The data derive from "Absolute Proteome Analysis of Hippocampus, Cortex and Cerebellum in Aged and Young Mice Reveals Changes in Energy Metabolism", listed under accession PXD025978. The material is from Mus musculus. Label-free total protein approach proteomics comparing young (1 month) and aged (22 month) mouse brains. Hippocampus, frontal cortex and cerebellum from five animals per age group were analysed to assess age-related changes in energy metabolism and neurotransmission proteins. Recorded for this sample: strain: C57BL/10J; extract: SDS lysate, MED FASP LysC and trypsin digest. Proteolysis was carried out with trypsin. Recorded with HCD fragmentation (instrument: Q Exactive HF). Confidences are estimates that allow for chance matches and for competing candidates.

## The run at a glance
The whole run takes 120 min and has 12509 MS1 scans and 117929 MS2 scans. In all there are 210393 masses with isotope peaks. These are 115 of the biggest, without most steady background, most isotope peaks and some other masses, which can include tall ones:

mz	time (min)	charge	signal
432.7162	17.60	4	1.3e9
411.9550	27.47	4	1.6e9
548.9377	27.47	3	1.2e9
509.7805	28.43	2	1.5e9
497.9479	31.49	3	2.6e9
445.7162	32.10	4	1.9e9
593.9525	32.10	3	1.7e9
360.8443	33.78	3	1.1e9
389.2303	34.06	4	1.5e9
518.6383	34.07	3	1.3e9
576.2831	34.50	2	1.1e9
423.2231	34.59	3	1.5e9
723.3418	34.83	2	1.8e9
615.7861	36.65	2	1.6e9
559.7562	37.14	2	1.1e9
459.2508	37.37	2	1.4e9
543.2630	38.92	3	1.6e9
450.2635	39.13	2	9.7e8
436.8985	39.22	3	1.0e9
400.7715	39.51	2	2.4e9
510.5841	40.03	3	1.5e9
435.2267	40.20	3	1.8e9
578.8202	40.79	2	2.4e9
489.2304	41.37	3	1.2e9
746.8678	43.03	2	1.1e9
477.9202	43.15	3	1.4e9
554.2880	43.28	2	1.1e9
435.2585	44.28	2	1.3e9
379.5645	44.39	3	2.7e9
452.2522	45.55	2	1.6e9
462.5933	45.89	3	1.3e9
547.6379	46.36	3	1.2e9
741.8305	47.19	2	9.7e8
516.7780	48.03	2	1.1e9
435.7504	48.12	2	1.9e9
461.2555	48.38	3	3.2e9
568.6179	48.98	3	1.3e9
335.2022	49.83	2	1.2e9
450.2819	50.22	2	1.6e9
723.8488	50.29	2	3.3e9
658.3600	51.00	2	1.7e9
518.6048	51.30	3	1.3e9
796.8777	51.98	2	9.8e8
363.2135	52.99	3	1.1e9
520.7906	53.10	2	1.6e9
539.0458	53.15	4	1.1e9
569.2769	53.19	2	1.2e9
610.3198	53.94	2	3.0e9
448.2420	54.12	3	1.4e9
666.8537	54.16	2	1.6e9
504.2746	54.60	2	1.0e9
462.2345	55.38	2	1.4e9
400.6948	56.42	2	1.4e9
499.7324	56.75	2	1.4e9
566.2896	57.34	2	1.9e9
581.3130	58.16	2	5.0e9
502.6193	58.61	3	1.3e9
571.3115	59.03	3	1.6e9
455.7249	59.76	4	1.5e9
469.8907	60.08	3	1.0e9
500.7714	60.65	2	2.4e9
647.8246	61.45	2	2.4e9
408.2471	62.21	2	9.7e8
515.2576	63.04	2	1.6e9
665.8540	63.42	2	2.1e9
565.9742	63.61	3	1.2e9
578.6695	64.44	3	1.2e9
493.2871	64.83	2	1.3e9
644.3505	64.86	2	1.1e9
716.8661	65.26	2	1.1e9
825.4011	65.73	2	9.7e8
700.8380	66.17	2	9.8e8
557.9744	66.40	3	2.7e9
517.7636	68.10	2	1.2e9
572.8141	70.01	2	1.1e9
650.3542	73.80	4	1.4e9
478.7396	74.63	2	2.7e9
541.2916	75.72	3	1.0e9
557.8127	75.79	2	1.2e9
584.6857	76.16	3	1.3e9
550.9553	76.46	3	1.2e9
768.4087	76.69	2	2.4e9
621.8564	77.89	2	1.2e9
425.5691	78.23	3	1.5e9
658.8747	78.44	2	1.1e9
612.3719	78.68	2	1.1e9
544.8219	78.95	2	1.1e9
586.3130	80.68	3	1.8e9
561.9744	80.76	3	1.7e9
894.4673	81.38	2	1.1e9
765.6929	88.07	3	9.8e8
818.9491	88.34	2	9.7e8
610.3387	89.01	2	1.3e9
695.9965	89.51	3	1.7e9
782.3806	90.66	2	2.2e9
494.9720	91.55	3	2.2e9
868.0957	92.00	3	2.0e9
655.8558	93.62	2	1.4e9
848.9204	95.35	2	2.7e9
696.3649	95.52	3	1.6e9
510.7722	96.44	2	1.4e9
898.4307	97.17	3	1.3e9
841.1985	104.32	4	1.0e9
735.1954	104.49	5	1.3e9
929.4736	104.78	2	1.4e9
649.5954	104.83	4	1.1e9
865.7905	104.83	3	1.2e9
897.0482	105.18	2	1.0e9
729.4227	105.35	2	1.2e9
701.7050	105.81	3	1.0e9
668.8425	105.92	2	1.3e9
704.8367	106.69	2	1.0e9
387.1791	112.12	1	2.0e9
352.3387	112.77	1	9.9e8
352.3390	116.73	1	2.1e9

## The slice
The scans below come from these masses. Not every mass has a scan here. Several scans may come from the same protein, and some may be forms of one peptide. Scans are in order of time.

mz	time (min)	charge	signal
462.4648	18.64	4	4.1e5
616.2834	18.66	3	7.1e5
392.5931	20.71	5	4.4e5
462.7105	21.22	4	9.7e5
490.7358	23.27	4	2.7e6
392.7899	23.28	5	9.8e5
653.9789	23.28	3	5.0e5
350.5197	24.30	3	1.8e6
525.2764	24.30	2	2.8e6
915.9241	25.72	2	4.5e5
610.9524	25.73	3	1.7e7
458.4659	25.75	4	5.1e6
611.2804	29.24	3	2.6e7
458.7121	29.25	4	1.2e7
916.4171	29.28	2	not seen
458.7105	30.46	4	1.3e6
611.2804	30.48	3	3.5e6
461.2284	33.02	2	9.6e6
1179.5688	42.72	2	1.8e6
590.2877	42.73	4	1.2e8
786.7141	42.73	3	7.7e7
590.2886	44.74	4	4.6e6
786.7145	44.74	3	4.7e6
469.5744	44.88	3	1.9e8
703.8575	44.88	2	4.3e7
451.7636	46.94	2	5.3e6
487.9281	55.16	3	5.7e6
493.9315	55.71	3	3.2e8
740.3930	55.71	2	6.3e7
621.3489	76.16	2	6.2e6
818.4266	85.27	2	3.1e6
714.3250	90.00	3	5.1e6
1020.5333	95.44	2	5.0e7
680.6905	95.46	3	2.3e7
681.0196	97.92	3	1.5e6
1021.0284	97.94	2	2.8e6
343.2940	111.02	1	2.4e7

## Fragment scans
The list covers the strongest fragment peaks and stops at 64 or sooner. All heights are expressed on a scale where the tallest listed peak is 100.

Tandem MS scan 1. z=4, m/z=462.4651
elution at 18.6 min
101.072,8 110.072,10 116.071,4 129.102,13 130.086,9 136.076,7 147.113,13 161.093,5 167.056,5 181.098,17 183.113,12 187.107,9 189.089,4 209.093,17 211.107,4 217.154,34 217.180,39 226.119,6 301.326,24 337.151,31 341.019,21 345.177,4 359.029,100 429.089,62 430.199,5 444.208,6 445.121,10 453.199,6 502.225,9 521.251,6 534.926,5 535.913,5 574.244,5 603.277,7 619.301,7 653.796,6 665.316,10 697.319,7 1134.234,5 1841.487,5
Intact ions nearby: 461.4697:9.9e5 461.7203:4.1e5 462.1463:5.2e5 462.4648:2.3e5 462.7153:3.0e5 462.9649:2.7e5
Top hit: EPQVSTTTHYNHM[+15.9949]GTK
Match probability: 90%
Protein: Receptor-type tyrosine-protein phosphatase zeta (Ptprz1, B9EKR1)
Labelled peaks: y1 (147.113); y8^2 (502.225); y10^2 (603.277); y11^2 (653.796); y12^2 (697.319); y1-H2O (129.102); y1-NH3 (130.086); y2-NH3^2 (116.071); y12-CH4SO^2 (665.316); b2-H2O (209.093); b3-H2O (337.151); imm Q (101.072); imm H (110.072); imm Y (136.076)

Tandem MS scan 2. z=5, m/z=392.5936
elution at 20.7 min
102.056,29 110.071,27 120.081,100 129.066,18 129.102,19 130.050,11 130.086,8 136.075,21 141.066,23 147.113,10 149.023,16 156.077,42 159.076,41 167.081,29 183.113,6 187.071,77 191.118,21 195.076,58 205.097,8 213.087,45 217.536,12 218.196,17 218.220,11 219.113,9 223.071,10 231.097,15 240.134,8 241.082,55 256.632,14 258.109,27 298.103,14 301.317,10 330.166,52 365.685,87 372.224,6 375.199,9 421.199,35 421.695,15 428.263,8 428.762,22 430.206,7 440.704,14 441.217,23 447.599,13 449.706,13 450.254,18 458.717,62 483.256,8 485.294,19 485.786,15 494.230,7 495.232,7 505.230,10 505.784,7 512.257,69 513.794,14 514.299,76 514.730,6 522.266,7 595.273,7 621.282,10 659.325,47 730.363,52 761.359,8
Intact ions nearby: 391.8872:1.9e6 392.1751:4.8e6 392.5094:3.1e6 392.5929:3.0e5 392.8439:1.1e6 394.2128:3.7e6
Top hit: no confident match

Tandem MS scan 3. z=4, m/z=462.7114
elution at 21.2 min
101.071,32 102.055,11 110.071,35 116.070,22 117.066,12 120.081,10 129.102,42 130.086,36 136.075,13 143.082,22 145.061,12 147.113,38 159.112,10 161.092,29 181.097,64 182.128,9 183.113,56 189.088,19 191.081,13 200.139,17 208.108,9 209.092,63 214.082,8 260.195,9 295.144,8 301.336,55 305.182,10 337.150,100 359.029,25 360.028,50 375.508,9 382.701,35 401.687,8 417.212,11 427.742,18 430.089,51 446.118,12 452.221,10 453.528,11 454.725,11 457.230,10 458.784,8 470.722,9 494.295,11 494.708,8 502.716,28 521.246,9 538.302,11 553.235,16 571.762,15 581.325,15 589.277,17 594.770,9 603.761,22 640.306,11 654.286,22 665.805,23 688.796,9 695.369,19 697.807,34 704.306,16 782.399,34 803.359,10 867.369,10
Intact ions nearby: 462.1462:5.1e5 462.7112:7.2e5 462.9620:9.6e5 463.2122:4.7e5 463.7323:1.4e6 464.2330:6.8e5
Relative to scan 1, the neutral mass is about 0.99 Da heavier. The peaks in common include scan 1's y1. Shifted by that mass, divided by the ion's charge: that scan's y8^2 to 502.716, y10^2 to 603.761, y11^2 to 654.286, y12^2 to 697.807.
Top hit: EPQVSTTTHYN[+0.9840]HM[+15.9949]GTK
Match probability: 95%
Protein: Receptor-type tyrosine-protein phosphatase zeta (Ptprz1, B9EKR1)
Labelled peaks: y1 (147.113); y3 (305.182); y4 (452.221); y5 (589.277); y5^2 (295.144); y6 (704.306); y7 (867.369); y8^2 (502.716); y9^2 (553.235); y10^2 (603.761); y11^2 (654.286); y12^2 (697.807); y1-H2O (129.102); y1-NH3 (130.086); y2-NH3^2 (116.070); y6-CH4SO (640.306); y9-CH4SO^2 (521.246); y10-CH4SO^2 (571.762); y10-H2O^2 (594.770); y12-CH4SO^2 (665.805); y12-H2O^2 (688.796); b2-H2O (209.092); b3-H2O (337.150); a1 (102.055); imm Q (101.071); imm H (110.071); imm Y (136.075)

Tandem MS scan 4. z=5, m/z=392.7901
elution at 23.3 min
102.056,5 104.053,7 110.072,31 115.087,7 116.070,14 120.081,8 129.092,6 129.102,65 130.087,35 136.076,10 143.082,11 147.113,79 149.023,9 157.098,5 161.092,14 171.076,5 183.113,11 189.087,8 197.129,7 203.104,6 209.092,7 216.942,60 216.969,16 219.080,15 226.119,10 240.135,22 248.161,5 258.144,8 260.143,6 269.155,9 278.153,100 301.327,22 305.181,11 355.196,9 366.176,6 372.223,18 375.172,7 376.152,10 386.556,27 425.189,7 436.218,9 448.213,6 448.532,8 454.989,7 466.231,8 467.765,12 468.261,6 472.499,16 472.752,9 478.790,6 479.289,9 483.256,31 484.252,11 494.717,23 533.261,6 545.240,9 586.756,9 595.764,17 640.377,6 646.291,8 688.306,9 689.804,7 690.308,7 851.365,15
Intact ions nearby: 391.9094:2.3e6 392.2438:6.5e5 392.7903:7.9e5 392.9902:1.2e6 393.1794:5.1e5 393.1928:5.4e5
Top hit: KEPQVSTTTHYN[+0.9840]HMGTK
Match probability: 95%
Protein: Receptor-type tyrosine-protein phosphatase zeta (Ptprz1, B9EKR1)
Labelled peaks: y1 (147.113); y2 (248.161); y3 (305.181); y4 (436.218); y6 (688.306); y7 (851.365); y8^2 (494.717); y9^2 (545.240); y10^2 (595.764); y11^2 (646.291); y12^2 (689.804); b2 (258.144); b3 (355.196); b4 (483.256); y1-H2O (129.102); y1-NH3 (130.087); y2-NH3^2 (116.070); y10-H2O^2 (586.756); b2-H2O (240.135); b4-NH3 (466.231); imm E (102.056); imm M (104.053); imm H (110.072); imm Y (136.076); y12^2+i (690.308)

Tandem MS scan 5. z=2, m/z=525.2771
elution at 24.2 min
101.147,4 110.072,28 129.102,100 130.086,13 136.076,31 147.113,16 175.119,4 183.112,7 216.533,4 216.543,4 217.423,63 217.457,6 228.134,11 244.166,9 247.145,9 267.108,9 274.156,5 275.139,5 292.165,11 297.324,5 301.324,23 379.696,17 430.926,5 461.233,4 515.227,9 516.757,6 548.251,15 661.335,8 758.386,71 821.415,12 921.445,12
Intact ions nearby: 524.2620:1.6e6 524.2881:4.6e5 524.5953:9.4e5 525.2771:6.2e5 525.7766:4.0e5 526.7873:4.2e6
Top hit: KYPICNSPK
Match probability: 99%
Protein: Receptor-type tyrosine-protein phosphatase zeta (Ptprz1, B9EKR1)
Labelled peaks: y1 (147.113); y2 (244.166); y5 (548.251); y6 (661.335); y7 (758.386); y7^2 (379.696); y8 (921.445); y8^2 (461.233); b2 (292.165); y1-H2O (129.102); y1-NH3 (130.086); b2-H2O (274.156); b2-NH3 (275.139); precursor-NH3^2 (516.757); internal PICNS (515.227); imm Y (136.076)

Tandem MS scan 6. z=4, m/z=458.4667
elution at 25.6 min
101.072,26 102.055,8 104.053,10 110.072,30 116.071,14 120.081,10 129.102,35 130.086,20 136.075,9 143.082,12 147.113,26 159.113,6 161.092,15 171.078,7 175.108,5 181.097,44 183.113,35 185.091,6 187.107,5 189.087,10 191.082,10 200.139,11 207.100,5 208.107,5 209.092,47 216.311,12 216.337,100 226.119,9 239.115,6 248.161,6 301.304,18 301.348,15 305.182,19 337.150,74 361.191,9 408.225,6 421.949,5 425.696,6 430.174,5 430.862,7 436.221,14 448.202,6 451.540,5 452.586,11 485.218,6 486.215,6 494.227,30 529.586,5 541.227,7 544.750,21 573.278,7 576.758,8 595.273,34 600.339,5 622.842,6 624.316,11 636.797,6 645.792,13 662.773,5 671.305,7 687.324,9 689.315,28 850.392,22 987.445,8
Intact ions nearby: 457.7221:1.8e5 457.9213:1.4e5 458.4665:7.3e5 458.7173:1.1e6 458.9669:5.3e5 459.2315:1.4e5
Against scan 1, the neutral mass is about 15.99 Da lighter. Recurring here: that scan's y1. Moved by the same mass, divided by the ion's charge: scan 1's y8^2 to 494.227, y10^2 to 595.273, y11^2 to 645.792, y12^2 to 689.315.
Top hit: EPQVSTTTHYNHMGTK
Match probability: 99%
Protein: Receptor-type tyrosine-protein phosphatase zeta (Ptprz1, B9EKR1)
Labelled peaks: y1 (147.113); y2 (248.161); y3 (305.182); y4 (436.221); y5 (573.278); y6 (687.324); y7 (850.392); y7^2 (425.696); y8 (987.445); y8^2 (494.227); y9^2 (544.750); y10^2 (595.273); y11^2 (645.792); y11^3 (430.862); y12^2 (689.315); y1-H2O (129.102); y1-NH3 (130.086); y2-NH3^2 (116.071); y8-H2O^2 (485.218); y11-H2O^2 (636.797); b2-H2O (209.092); b3-H2O (337.150); a1 (102.055); internal VS-CO (159.113); internal ST-CO (161.092); internal ST-H2O (171.078); internal VS (187.107); internal ST (189.087); internal PQ (226.119); internal TH (239.115); imm Q (101.072); imm M (104.053); imm H (110.072); imm Y (136.075)

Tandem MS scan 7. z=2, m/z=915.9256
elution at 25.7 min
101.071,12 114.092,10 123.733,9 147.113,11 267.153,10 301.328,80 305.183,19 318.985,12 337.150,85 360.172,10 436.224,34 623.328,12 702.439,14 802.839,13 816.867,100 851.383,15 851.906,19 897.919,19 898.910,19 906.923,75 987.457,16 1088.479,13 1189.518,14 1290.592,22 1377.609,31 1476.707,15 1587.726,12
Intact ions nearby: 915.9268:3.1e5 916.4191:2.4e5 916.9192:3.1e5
Same neutral mass as scan 6, at another charge and at about the same time. Shared peaks include that scan's y1, y3, y4 and y8.
Top hit: EPQVSTTTHYNHMGTK
Match probability: 99%
Protein: Receptor-type tyrosine-protein phosphatase zeta (Ptprz1, B9EKR1)
Labelled peaks: y1 (147.113); y3 (305.183); y4 (436.224); y8 (987.457); y9 (1088.479); y10 (1189.518); y11 (1290.592); y12 (1377.609); y13 (1476.707); y14-NH3 (1587.726); b3-H2O (337.150); precursor-H2O^2 (906.923); imm Q (101.071)

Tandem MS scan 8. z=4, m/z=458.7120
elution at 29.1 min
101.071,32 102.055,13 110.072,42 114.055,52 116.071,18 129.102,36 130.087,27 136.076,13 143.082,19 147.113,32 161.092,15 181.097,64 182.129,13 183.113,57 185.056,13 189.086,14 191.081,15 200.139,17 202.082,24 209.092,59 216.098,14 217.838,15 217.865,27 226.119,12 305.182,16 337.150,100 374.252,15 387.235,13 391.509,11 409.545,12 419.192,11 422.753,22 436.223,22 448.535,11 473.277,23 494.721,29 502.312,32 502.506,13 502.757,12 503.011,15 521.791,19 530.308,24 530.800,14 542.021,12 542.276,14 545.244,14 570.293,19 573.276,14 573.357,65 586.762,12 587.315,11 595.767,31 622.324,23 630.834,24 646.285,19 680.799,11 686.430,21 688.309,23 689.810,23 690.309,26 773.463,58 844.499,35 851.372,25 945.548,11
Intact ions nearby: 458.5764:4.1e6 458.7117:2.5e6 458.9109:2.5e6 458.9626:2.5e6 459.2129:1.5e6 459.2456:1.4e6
Relative to scan 6, the neutral mass is about 0.98 Da heavier. Shared peaks include that scan's y1, y3, y4 and y5. Moved by the same mass, divided by the ion's charge: that scan's y6 to 688.309, y7 to 851.372, y8^2 to 494.721, y9^2 to 545.244, y10^2 to 595.767.
Top hit: EPQVSTTTHYN[+0.9840]HMGTK
Match probability: 99%
Protein: Receptor-type tyrosine-protein phosphatase zeta (Ptprz1, B9EKR1)
Labelled peaks: y1 (147.113); y3 (305.182); y4 (436.223); y5 (573.276); y6 (688.309); y7 (851.372); y8^2 (494.721); y9^2 (545.244); y10^2 (595.767); y11^2 (646.285); y12^2 (689.810); y1-H2O (129.102); y1-NH3 (130.087); y2-NH3^2 (116.071); y4-NH3 (419.192); y10-H2O^2 (586.762); y12-H2O^2 (680.799); b2-H2O (209.092); b3-H2O (337.150); a1 (102.055); imm Q (101.071); imm H (110.072); imm Y (136.076); y12^2+i (690.309)

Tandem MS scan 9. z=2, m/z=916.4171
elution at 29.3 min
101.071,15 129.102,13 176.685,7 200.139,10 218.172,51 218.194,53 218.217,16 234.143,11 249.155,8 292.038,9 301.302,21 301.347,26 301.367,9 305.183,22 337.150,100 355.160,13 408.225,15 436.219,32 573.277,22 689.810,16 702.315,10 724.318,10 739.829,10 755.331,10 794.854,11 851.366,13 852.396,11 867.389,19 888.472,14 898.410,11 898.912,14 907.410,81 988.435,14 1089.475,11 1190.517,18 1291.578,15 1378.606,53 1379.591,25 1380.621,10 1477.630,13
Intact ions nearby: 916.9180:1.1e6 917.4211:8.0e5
The same neutral mass as scan 8, at another charge and at about the same time. Shared peaks include scan 8's y3, y4, y5, y7 and y12^2.
Top hit: EPQVSTTTHYN[+0.9840]HMGTK
Match probability: 95%
Protein: Receptor-type tyrosine-protein phosphatase zeta (Ptprz1, B9EKR1)
Labelled peaks: y3 (305.183); y4 (436.219); y5 (573.277); y7 (851.366); y8 (988.435); y9 (1089.475); y10 (1190.517); y11 (1291.578); y12 (1378.606); y12^2 (689.810); b3 (355.160); y1-H2O (129.102); y14-NH3^2 (794.854); b3-H2O (337.150); b12-NH3 (1379.591); b13-H2O^2 (755.331); precursor-H2O^2 (907.410); imm Q (101.071)

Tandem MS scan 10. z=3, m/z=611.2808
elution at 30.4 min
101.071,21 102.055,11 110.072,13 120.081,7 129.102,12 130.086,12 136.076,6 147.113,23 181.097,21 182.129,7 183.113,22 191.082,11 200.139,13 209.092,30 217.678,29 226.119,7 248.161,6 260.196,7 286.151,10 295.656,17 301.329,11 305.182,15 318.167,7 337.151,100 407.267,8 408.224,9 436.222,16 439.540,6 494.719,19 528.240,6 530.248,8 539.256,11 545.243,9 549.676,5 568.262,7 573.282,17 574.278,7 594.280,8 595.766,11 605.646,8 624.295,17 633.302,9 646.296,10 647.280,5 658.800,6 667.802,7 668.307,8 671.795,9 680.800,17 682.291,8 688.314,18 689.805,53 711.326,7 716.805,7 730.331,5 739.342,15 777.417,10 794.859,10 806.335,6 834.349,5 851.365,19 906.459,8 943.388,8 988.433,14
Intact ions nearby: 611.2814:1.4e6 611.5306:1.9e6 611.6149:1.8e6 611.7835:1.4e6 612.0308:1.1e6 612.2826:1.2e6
The same neutral mass as scan 9, at another charge. Shared peaks include scan 9's y3, y4, y5, y7, y8 and y12^2.
Top hit: EPQVSTTTHYN[+0.9840]HMGTK
Match probability: 99%
Protein: Receptor-type tyrosine-protein phosphatase zeta (Ptprz1, B9EKR1)
Labelled peaks: y1 (147.113); y2 (248.161); y3 (305.182); y4 (436.222); y5 (573.282); y6 (688.314); y7 (851.365); y8 (988.433); y8^2 (494.719); y9^2 (545.243); y10^2 (595.766); y11^2 (646.296); y12^2 (689.805); y13^2 (739.342); y1-H2O (129.102); y1-NH3 (130.086); y7-NH3 (834.349); y12-H2O^2 (680.800); y13-H2O^2 (730.331); y14-NH3^2 (794.859); b2-H2O (209.092); b3-H2O (337.151); b6-H2O (624.295); a1 (102.055); internal PQ (226.119); imm Q (101.071); imm H (110.072); imm Y (136.076)

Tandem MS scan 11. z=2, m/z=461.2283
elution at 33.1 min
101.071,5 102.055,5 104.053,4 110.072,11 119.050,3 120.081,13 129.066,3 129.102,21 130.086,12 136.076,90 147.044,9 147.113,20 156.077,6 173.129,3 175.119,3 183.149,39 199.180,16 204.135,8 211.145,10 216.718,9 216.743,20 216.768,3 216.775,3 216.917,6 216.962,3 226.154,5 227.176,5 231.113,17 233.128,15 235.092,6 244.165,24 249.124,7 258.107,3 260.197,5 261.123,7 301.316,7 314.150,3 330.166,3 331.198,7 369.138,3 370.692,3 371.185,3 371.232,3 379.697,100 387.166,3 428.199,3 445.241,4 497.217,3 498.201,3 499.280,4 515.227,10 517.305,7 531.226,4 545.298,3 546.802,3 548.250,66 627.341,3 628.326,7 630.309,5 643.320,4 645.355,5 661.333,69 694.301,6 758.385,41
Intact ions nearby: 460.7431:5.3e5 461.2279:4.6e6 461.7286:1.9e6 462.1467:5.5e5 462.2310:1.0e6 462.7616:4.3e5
Against scan 5, this peptide measures about 128.10 Da lighter. Shared peaks include scan 5's y1, y2, y5, y6, y7 and y7^2.
Top hit: YPICNSPK
Match probability: 99%
Protein: Receptor-type tyrosine-protein phosphatase zeta (Ptprz1, B9EKR1)
Labelled peaks: y1 (147.113); y2 (244.165); y3 (331.198); y4 (445.241); y5 (548.250); y6 (661.333); y7 (758.385); y7^2 (379.697); b2 (261.123); y1-H2O (129.102); y1-NH3 (130.086); y2-H2O (226.154); y5-NH3 (531.226); y6-H2O (643.320); y7-H2O^2 (370.692); y7-NH3^2 (371.185); a2 (233.128); internal PI-CO (183.149); internal PI (211.145); internal PICN (428.199); internal PICNS (515.227); imm Y (136.076)

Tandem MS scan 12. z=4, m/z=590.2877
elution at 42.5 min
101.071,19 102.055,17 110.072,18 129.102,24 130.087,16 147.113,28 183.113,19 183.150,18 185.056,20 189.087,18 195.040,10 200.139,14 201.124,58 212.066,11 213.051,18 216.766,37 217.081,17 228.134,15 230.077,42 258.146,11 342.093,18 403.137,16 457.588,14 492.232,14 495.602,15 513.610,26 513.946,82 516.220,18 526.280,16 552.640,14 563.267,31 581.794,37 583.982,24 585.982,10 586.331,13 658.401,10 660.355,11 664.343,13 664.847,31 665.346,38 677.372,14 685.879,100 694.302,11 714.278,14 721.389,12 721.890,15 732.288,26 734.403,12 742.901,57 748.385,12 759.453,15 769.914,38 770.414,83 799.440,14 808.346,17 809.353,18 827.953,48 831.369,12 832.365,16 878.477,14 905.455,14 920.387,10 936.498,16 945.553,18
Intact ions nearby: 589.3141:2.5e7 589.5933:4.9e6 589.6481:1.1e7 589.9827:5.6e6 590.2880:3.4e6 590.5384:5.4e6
Top hit: DNEEDTGLNPGRDSVTNQIRK
Match probability: 99%
Protein: Receptor-type tyrosine-protein phosphatase zeta (Ptprz1, B9EKR1)
Labelled peaks: y1 (147.113); y5 (658.401); y6 (759.453); y8 (945.553); y12^2 (685.879); y12^3 (457.588); y13^2 (742.901); y13^3 (495.602); y14^2 (799.440); y15^2 (827.953); y16^2 (878.477); y16^3 (585.982); b2 (230.077); y1-H2O (129.102); y1-NH3 (130.087); y3-NH3^2 (200.139); y12-NH3^2 (677.372); b2-H2O (212.066); b2-NH3 (213.051); b3-NH3 (342.093); imm Q (101.071); imm E (102.055)

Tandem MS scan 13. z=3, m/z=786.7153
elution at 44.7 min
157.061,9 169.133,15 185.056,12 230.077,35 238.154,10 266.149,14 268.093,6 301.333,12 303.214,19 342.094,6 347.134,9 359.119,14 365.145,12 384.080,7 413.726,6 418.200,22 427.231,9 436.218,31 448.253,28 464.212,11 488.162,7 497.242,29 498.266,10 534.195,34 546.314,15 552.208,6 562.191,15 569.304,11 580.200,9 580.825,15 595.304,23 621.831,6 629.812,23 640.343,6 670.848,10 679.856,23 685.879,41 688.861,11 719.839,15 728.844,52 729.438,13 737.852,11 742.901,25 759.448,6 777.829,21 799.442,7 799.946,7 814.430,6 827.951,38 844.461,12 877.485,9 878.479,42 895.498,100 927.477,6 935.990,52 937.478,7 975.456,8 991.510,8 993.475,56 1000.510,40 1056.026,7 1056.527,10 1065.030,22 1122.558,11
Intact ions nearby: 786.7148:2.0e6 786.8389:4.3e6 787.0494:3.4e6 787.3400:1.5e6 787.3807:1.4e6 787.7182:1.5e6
Same neutral mass as scan 12, in a different charge state, but 2 min later. The peaks in common include scan 12's b2, y6, y12^2, y13^2, y14^2, y15^2 and y16^2.
Top hit: DNEEDTGLNPGRDSVTNQIRK
Match probability: 99%
Protein: Receptor-type tyrosine-protein phosphatase zeta (Ptprz1, B9EKR1)
Labelled peaks: y2 (303.214); y6 (759.448); y12^2 (685.879); y13^2 (742.901); y14^2 (799.442); y15^2 (827.951); y16^2 (878.479); y17^2 (935.990); y18^2 (1000.510); y19^2 (1065.030); b2 (230.077); b3 (359.119); b4 (488.162); y17-NH3^2 (927.477); y18-H2O^2 (991.510); y19-H2O^2 (1056.026); y19-NH3^2 (1056.527); b3-NH3 (342.094); y14^2+i (799.946)

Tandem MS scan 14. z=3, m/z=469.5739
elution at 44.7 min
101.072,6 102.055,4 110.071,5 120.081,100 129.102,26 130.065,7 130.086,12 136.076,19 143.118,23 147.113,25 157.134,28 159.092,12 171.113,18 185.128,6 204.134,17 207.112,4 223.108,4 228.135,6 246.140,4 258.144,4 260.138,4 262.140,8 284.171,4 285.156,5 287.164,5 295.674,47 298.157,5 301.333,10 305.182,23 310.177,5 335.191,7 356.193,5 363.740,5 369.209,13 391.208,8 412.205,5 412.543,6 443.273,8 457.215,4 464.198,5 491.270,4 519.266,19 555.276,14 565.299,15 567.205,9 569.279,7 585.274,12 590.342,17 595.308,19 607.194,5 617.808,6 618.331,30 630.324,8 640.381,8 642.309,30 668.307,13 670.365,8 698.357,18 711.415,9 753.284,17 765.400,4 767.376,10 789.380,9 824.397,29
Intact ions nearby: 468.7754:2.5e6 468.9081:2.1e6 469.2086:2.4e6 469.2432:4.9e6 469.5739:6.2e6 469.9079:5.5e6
Top hit: FSRQVFSSYTGK
Match probability: 99%
Protein: Receptor-type tyrosine-protein phosphatase zeta (Ptprz1, B9EKR1)
Labelled peaks: y1 (147.113); y2 (204.134); y3 (305.182); y5 (555.276); y6 (642.309); y7 (789.380); y11^2 (630.324); b3 (391.208); b4 (519.266); b4^2 (260.138); b5 (618.331); b6 (765.400); y1-H2O (129.102); y1-NH3 (130.086); a2 (207.112); a4 (491.270); a5 (590.342); imm Q (101.072); imm F (120.081); imm Y (136.076)

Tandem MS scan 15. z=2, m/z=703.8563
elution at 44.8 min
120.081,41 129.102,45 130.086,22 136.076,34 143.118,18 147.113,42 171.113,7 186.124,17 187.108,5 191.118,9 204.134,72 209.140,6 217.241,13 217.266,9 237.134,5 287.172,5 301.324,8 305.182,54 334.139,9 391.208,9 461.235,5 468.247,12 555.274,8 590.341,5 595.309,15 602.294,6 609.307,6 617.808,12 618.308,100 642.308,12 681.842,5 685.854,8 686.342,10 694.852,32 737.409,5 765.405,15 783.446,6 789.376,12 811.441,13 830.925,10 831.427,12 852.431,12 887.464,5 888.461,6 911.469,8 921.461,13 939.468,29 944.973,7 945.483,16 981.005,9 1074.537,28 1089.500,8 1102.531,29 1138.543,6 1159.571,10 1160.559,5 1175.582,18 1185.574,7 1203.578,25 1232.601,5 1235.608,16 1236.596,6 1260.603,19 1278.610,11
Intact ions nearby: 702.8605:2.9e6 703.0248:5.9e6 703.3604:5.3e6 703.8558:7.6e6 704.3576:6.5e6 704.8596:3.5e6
Same neutral mass as scan 14, in a different charge state and at about the same time. The peaks in common include that scan's b3, b6, y1, y2, y3, y5, y6 and y7.
Top hit: FSRQVFSSYTGK
Match probability: 99%
Protein: Receptor-type tyrosine-protein phosphatase zeta (Ptprz1, B9EKR1)
Labelled peaks: y1 (147.113); y2 (204.134); y3 (305.182); y4 (468.247); y5 (555.274); y6 (642.308); y7 (789.376); b3 (391.208); b6 (765.405); b7 (852.431); b8 (939.468); b9 (1102.531); b10 (1203.578); b10^2 (602.294); b11 (1260.603); y1-H2O (129.102); y1-NH3 (130.086); y2-H2O (186.124); y2-NH3 (187.108); y3-H2O (287.172); b8-H2O (921.461); b8-H2O^2 (461.235); b10-H2O (1185.574); a6 (737.409); a8 (911.469); a9 (1074.537); a10 (1175.582); a11 (1232.601); precursor-H2O^2 (694.852); imm F (120.081); imm Y (136.076)

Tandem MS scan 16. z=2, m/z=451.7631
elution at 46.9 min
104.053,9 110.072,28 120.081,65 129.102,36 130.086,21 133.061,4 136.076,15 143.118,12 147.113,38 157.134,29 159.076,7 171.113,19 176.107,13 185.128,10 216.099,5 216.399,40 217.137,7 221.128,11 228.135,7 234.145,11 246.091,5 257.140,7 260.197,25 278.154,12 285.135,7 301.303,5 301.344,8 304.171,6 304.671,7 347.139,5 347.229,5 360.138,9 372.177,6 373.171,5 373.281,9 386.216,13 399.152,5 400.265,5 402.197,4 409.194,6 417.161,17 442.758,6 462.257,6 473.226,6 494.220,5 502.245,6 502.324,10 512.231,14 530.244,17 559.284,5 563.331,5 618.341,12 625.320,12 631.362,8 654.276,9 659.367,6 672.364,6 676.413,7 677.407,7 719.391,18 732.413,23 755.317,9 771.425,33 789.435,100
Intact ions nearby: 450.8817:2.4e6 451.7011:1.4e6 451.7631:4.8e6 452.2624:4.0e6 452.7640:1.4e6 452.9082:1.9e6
Top hit: IGTEEIIK
Match probability: 99%
Protein: Receptor-type tyrosine-protein phosphatase zeta (Ptprz1, B9EKR1)
Labelled peaks: y1 (147.113); y2 (260.197); y3 (373.281); y4 (502.324); y5 (631.362); y6 (732.413); y7 (789.435); b2 (171.113); b5 (530.244); y1-H2O (129.102); y1-NH3 (130.086); y7-H2O (771.425); y7-H2O^2 (386.216); b5-H2O (512.231); b6-H2O (625.320); a2 (143.118); precursor-H2O^2 (442.758); internal GT (159.076); internal TEE (360.138); internal EEI (372.177); internal GTEE (417.161); internal TEEI (473.226)

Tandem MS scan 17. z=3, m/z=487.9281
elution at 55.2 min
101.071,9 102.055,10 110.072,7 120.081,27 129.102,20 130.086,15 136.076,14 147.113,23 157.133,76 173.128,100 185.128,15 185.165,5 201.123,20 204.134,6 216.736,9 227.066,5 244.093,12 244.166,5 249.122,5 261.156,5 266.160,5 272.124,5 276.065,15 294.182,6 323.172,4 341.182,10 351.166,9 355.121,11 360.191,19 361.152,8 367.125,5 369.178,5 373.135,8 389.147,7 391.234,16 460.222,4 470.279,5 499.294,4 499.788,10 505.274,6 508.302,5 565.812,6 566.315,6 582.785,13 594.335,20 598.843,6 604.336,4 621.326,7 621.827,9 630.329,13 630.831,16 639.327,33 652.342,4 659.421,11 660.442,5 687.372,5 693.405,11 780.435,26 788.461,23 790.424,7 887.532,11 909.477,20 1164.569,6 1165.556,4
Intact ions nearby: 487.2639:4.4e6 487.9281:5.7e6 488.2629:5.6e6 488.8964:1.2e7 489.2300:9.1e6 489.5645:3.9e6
Top hit: AIID[-18.0106]GTESVSRFGK
Match probability: 60%
Could also be: AIIDGT[-18.0106]ESVSRFGK (prob. 30%)
Protein: Receptor-type tyrosine-protein phosphatase zeta (Ptprz1, B9EKR1)
Labelled peaks (first sequence): y1 (147.113); y2 (204.134); y5 (594.335); y6 (693.405); y7 (780.435); y8 (909.477); y11 (1164.569); y11^2 (582.785); y12^2 (639.327); b2 (185.128); y1-H2O (129.102); y1-NH3 (130.086); a2 (157.133); internal ID[-18.0106]GT (369.178); imm E (102.055); imm F (120.081)

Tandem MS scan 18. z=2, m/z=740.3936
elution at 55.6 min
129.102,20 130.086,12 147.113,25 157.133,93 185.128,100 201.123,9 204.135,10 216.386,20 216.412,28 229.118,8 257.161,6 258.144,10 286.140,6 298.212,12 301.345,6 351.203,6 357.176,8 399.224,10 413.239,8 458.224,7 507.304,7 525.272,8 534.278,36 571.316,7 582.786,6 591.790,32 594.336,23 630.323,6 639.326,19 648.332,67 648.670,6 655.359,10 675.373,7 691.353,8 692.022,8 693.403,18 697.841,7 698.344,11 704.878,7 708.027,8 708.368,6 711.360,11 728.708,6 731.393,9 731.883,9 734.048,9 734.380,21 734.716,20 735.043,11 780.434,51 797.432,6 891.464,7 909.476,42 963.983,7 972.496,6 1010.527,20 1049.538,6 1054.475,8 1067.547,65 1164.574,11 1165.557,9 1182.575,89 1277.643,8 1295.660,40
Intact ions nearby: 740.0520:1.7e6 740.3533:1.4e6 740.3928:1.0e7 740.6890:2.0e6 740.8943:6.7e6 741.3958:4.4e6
Top hit: AIIDGTESVSRFGK
Match probability: 99%
Protein: Receptor-type tyrosine-protein phosphatase zeta (Ptprz1, B9EKR1)
Labelled peaks: y1 (147.113); y2 (204.135); y3 (351.203); y4 (507.304); y5 (594.336); y6 (693.403); y7 (780.434); y8 (909.476); y9 (1010.527); y10 (1067.547); y10^2 (534.278); y11 (1182.575); y11^2 (591.790); y12 (1295.660); y12^2 (648.332); y13^2 (704.878); b2 (185.128); b3 (298.212); b4 (413.239); y1-H2O (129.102); y1-NH3 (130.086); y8-H2O (891.464); y10-H2O (1049.538); y10-H2O^2 (525.272); y11-H2O (1164.574); y11-NH3 (1165.557); y11-H2O^2 (582.786); y12-H2O (1277.643); y12-H2O^2 (639.326); b12-NH3^2 (630.323); a2 (157.133); precursor-H2O^2 (731.393); precursor-NH3^2 (731.883); internal ID-CO (201.123); internal ID (229.118); internal IDG (286.140); internal IIDG (399.224)

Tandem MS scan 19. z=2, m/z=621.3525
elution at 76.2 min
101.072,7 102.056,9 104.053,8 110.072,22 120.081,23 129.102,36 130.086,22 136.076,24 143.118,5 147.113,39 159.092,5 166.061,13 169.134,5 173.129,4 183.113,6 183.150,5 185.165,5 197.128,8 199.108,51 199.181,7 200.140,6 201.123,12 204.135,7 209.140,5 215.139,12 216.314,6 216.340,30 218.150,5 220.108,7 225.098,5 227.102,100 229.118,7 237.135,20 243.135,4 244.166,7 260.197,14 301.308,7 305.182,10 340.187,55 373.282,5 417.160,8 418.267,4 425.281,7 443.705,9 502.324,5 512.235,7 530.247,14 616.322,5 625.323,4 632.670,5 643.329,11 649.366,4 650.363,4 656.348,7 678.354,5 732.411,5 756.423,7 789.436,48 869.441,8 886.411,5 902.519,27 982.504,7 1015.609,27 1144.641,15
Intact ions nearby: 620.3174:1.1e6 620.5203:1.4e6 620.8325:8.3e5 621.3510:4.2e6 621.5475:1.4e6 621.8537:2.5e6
Relative to scan 16, this peptide measures about 339.18 Da heavier. Recurring here: that scan's y1, y2, y3, y4, y6 and y7.
Top hit: PELIGTEEIIK
Match probability: 99%
Protein: Receptor-type tyrosine-protein phosphatase zeta (Ptprz1, B9EKR1)
Labelled peaks: y1 (147.113); y2 (260.197); y3 (373.282); y4 (502.324); y6 (732.411); y7 (789.436); y8 (902.519); y9 (1015.609); y10 (1144.641); b2 (227.102); b3 (340.187); b9 (982.504); y1-H2O (129.102); y1-NH3 (130.086); a2 (199.108); internal EL-CO (215.139); internal EL (243.135); internal GTEE (417.160); imm E (102.056)

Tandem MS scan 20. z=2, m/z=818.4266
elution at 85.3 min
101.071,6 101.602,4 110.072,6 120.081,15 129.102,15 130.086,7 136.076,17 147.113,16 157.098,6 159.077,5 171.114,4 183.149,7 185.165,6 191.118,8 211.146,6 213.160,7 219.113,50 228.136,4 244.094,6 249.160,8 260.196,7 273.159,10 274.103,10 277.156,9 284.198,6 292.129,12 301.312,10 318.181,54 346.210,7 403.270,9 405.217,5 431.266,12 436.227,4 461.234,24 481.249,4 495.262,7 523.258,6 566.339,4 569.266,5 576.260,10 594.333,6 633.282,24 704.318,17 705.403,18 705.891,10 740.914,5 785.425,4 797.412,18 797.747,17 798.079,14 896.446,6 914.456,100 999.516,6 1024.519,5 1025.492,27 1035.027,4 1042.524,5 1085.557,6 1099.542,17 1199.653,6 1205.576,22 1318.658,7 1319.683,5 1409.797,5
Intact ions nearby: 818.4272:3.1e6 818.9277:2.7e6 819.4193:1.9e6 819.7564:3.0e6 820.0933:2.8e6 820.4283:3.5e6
Top hit: FAVLYQPLAGN[+0.9840]DQAK
Match probability: 99%
Protein: Receptor-type tyrosine-protein phosphatase zeta (Ptprz1, B9EKR1)
Labelled peaks: y1 (147.113); y3 (346.210); y4 (461.234); y5 (576.260); y6 (633.282); y7 (704.318); y9 (914.456); y10 (1042.524); y11 (1205.576); y12 (1318.658); b2 (219.113); b3 (318.181); b4 (431.266); b5 (594.333); y1-H2O (129.102); y1-NH3 (130.086); y9-H2O (896.446); y10-H2O (1024.519); y10-NH3 (1025.492); a2 (191.118); a4 (403.270); internal AV (171.114); internal PL-CO (183.149); internal VL-CO (185.165); internal PL (211.146); internal VL (213.160); internal DQ (244.094); internal LY-CO (249.160); internal LY (277.156); internal AVL (284.198); internal YQ (292.129); imm Q (101.071); imm F (120.081); imm Y (136.076)

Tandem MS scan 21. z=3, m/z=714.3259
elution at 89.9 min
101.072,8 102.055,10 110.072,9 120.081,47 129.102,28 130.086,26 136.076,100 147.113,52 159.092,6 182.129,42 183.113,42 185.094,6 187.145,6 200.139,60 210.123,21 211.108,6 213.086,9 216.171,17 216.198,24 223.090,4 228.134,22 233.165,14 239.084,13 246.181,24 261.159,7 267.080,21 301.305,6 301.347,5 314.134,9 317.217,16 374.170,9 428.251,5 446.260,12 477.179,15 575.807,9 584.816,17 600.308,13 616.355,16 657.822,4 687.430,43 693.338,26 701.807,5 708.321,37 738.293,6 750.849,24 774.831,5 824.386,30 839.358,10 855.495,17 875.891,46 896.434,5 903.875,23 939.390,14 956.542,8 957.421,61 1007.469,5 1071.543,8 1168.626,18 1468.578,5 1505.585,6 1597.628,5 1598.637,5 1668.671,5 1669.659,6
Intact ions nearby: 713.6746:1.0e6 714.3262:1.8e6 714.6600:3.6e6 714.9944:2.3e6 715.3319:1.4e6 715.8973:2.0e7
Top hit: QVYCFDADRFSSFEEAVK
Match probability: 99%
Protein: Receptor-type tyrosine-protein phosphatase zeta (Ptprz1, B9EKR1)
Labelled peaks: y1 (147.113); y2 (246.181); y3 (317.217); y4 (446.260); y8 (896.434); y10^2 (600.308); y11^2 (657.822); y12^2 (693.338); y13^2 (750.849); y14^2 (824.386); y15^2 (875.891); y16^2 (957.421); b2 (228.134); y1-H2O (129.102); y1-NH3 (130.086); y4-H2O (428.251); b2-H2O (210.123); b2-NH3 (211.108); b3-NH3 (374.170); b4-NH3 (477.179); b6-H2O (738.293); b13-H2O^2 (774.831); b14-H2O^2 (839.358); b15-H2O^2 (903.875); b16-H2O^2 (939.390); a1 (101.072); a2 (200.139); precursor-H2O^3 (708.321); internal YC-CO (239.084); internal YC (267.080); imm E (102.055); imm F (120.081); imm Y (136.076)

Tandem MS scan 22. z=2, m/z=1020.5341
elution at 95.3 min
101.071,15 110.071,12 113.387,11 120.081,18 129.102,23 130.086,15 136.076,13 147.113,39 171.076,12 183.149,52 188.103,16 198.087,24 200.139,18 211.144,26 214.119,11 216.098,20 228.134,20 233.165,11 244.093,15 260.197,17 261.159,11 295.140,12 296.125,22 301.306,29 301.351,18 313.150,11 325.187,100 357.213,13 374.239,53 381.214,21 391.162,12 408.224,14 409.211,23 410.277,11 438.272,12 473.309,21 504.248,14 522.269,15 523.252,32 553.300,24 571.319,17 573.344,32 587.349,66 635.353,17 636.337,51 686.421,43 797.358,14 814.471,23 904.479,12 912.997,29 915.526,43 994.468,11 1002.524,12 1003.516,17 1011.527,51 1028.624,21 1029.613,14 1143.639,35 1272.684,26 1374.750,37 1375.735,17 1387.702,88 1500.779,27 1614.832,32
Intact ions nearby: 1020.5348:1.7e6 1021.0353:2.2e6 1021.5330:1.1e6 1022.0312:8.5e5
Top hit: QSPINIDEDLTQVNVNLK
Match probability: 99%
Protein: Receptor-type tyrosine-protein phosphatase zeta (Ptprz1, B9EKR1)
Labelled peaks: y1 (147.113); y2 (260.197); y3 (374.239); y4 (473.309); y5 (587.349); y6 (686.421); y7 (814.471); y8 (915.526); y9 (1028.624); y10 (1143.639); y11 (1272.684); y12 (1387.702); y13 (1500.779); y14 (1614.832); y16^2 (912.997); b2 (216.098); b3 (313.150); y1-H2O (129.102); y1-NH3 (130.086); y3-NH3 (357.213); y16-NH3^2 (904.479); b2-H2O (198.087); b3-H2O (295.140); b3-NH3 (296.125); b4-H2O (408.224); b4-NH3 (409.211); b5-H2O (522.269); b5-NH3 (523.252); b6-H2O (635.353); b6-NH3 (636.337); a1 (101.071); a2 (188.103); precursor-H2O^2 (1011.527); internal PI-CO (183.149); internal IN-CO (200.139); internal PI (211.144); internal VN (214.119); internal IN (228.134); internal PIN (325.187); internal PINI (438.272); internal PINID (553.300)

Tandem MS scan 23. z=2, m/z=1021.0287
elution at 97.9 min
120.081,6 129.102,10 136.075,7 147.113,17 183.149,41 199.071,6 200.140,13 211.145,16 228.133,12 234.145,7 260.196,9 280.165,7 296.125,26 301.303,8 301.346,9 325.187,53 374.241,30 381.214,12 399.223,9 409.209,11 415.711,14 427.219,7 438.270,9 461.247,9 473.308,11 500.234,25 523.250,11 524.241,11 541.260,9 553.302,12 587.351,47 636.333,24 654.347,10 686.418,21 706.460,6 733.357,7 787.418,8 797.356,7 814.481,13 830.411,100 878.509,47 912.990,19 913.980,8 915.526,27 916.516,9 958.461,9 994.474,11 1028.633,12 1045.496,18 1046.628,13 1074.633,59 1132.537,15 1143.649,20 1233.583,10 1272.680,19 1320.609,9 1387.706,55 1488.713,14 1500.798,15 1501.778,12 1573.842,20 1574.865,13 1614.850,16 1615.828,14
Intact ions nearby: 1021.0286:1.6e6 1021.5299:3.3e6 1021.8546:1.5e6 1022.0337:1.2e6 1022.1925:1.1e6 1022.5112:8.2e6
Compared with scan 22, this peptide measures about 0.99 Da heavier. Recurring here: that scan's y7, y8, y10, y11, y12, y13, y14 and y16^2.
Top hit: Q[+0.9840]SPINIDEDLTQVNVNLK
Match probability: 99%
Protein: Receptor-type tyrosine-protein phosphatase zeta (Ptprz1, B9EKR1)
Labelled peaks: y1 (147.113); y2 (260.196); y3 (374.241); y4 (473.308); y5 (587.351); y6 (686.418); y7 (814.481); y8 (915.526); y10 (1143.649); y11 (1272.680); y12 (1387.706); y13 (1500.798); y14 (1614.850); y16^2 (912.990); b4 (427.219); b5 (541.260); b6 (654.347); y1-H2O (129.102); b2-H2O (199.071); b3-H2O (296.125); b4-H2O (409.209); b5-H2O (523.250); b5-NH3 (524.241); b6-H2O (636.333); a4 (399.223); internal PIN (325.187); internal PINI (438.270); internal PINID (553.302)

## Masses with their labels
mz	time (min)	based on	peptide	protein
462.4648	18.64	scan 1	EPQVSTTTHYNHM[+15.9949]GTK	Ptprz1
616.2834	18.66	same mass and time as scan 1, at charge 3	EPQVSTTTHYNHM[+15.9949]GTK	Ptprz1
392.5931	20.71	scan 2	unknown	-
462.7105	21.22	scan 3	EPQVSTTTHYN[+0.9840]HM[+15.9949]GTK	Ptprz1
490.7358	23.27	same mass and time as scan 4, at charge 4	KEPQVSTTTHYN[+0.9840]HMGTK	Ptprz1
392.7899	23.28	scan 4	KEPQVSTTTHYN[+0.9840]HMGTK	Ptprz1
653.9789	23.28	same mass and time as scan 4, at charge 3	KEPQVSTTTHYN[+0.9840]HMGTK	Ptprz1
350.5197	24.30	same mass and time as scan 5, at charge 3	KYPICNSPK	Ptprz1
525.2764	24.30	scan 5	KYPICNSPK	Ptprz1
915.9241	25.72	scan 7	EPQVSTTTHYNHMGTK	Ptprz1
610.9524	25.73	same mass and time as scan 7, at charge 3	EPQVSTTTHYNHMGTK	Ptprz1
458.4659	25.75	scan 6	EPQVSTTTHYNHMGTK	Ptprz1
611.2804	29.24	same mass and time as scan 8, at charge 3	EPQVSTTTHYN[+0.9840]HMGTK	Ptprz1
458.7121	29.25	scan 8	EPQVSTTTHYN[+0.9840]HMGTK	Ptprz1
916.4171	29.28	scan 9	EPQVSTTTHYN[+0.9840]HMGTK	Ptprz1
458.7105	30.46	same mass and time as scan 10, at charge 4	EPQVSTTTHYN[+0.9840]HMGTK	Ptprz1
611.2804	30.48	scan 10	EPQVSTTTHYN[+0.9840]HMGTK	Ptprz1
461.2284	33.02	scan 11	YPICNSPK	Ptprz1
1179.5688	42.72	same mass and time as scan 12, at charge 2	DNEEDTGLNPGRDSVTNQIRK	Ptprz1
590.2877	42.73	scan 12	DNEEDTGLNPGRDSVTNQIRK	Ptprz1
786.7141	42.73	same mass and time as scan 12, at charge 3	DNEEDTGLNPGRDSVTNQIRK	Ptprz1
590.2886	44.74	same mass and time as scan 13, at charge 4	DNEEDTGLNPGRDSVTNQIRK	Ptprz1
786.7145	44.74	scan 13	DNEEDTGLNPGRDSVTNQIRK	Ptprz1
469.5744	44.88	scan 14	FSRQVFSSYTGK	Ptprz1
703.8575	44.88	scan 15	FSRQVFSSYTGK	Ptprz1
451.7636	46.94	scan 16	IGTEEIIK	Ptprz1
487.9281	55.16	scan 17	AIID[-18.0106]GTESVSRFGK (site uncertain)	Ptprz1
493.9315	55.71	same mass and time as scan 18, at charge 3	AIIDGTESVSRFGK	Ptprz1
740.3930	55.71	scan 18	AIIDGTESVSRFGK	Ptprz1
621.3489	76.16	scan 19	PELIGTEEIIK	Ptprz1
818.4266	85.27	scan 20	FAVLYQPLAGN[+0.9840]DQAK	Ptprz1
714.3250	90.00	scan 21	QVYCFDADRFSSFEEAVK	Ptprz1
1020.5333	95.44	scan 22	QSPINIDEDLTQVNVNLK	Ptprz1
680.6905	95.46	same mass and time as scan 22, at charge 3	QSPINIDEDLTQVNVNLK	Ptprz1
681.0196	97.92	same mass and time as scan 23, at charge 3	Q[+0.9840]SPINIDEDLTQVNVNLK	Ptprz1
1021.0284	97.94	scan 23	Q[+0.9840]SPINIDEDLTQVNVNLK	Ptprz1
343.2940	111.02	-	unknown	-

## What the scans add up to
- Scans 1, 3, 4, 5, 6, 7, 8, 9, 10, 11, 12, 13, 14, 15, 16, 17, 18, 19, 20, 21, 22 and 23: 12 peptides of Receptor-type tyrosine-protein phosphatase zeta (Ptprz1, B9EKR1). These scans cover residues 52-78, 154-171, 195-208, 292-303, 346-360, 419-429 and 436-473 of its 2312 residues.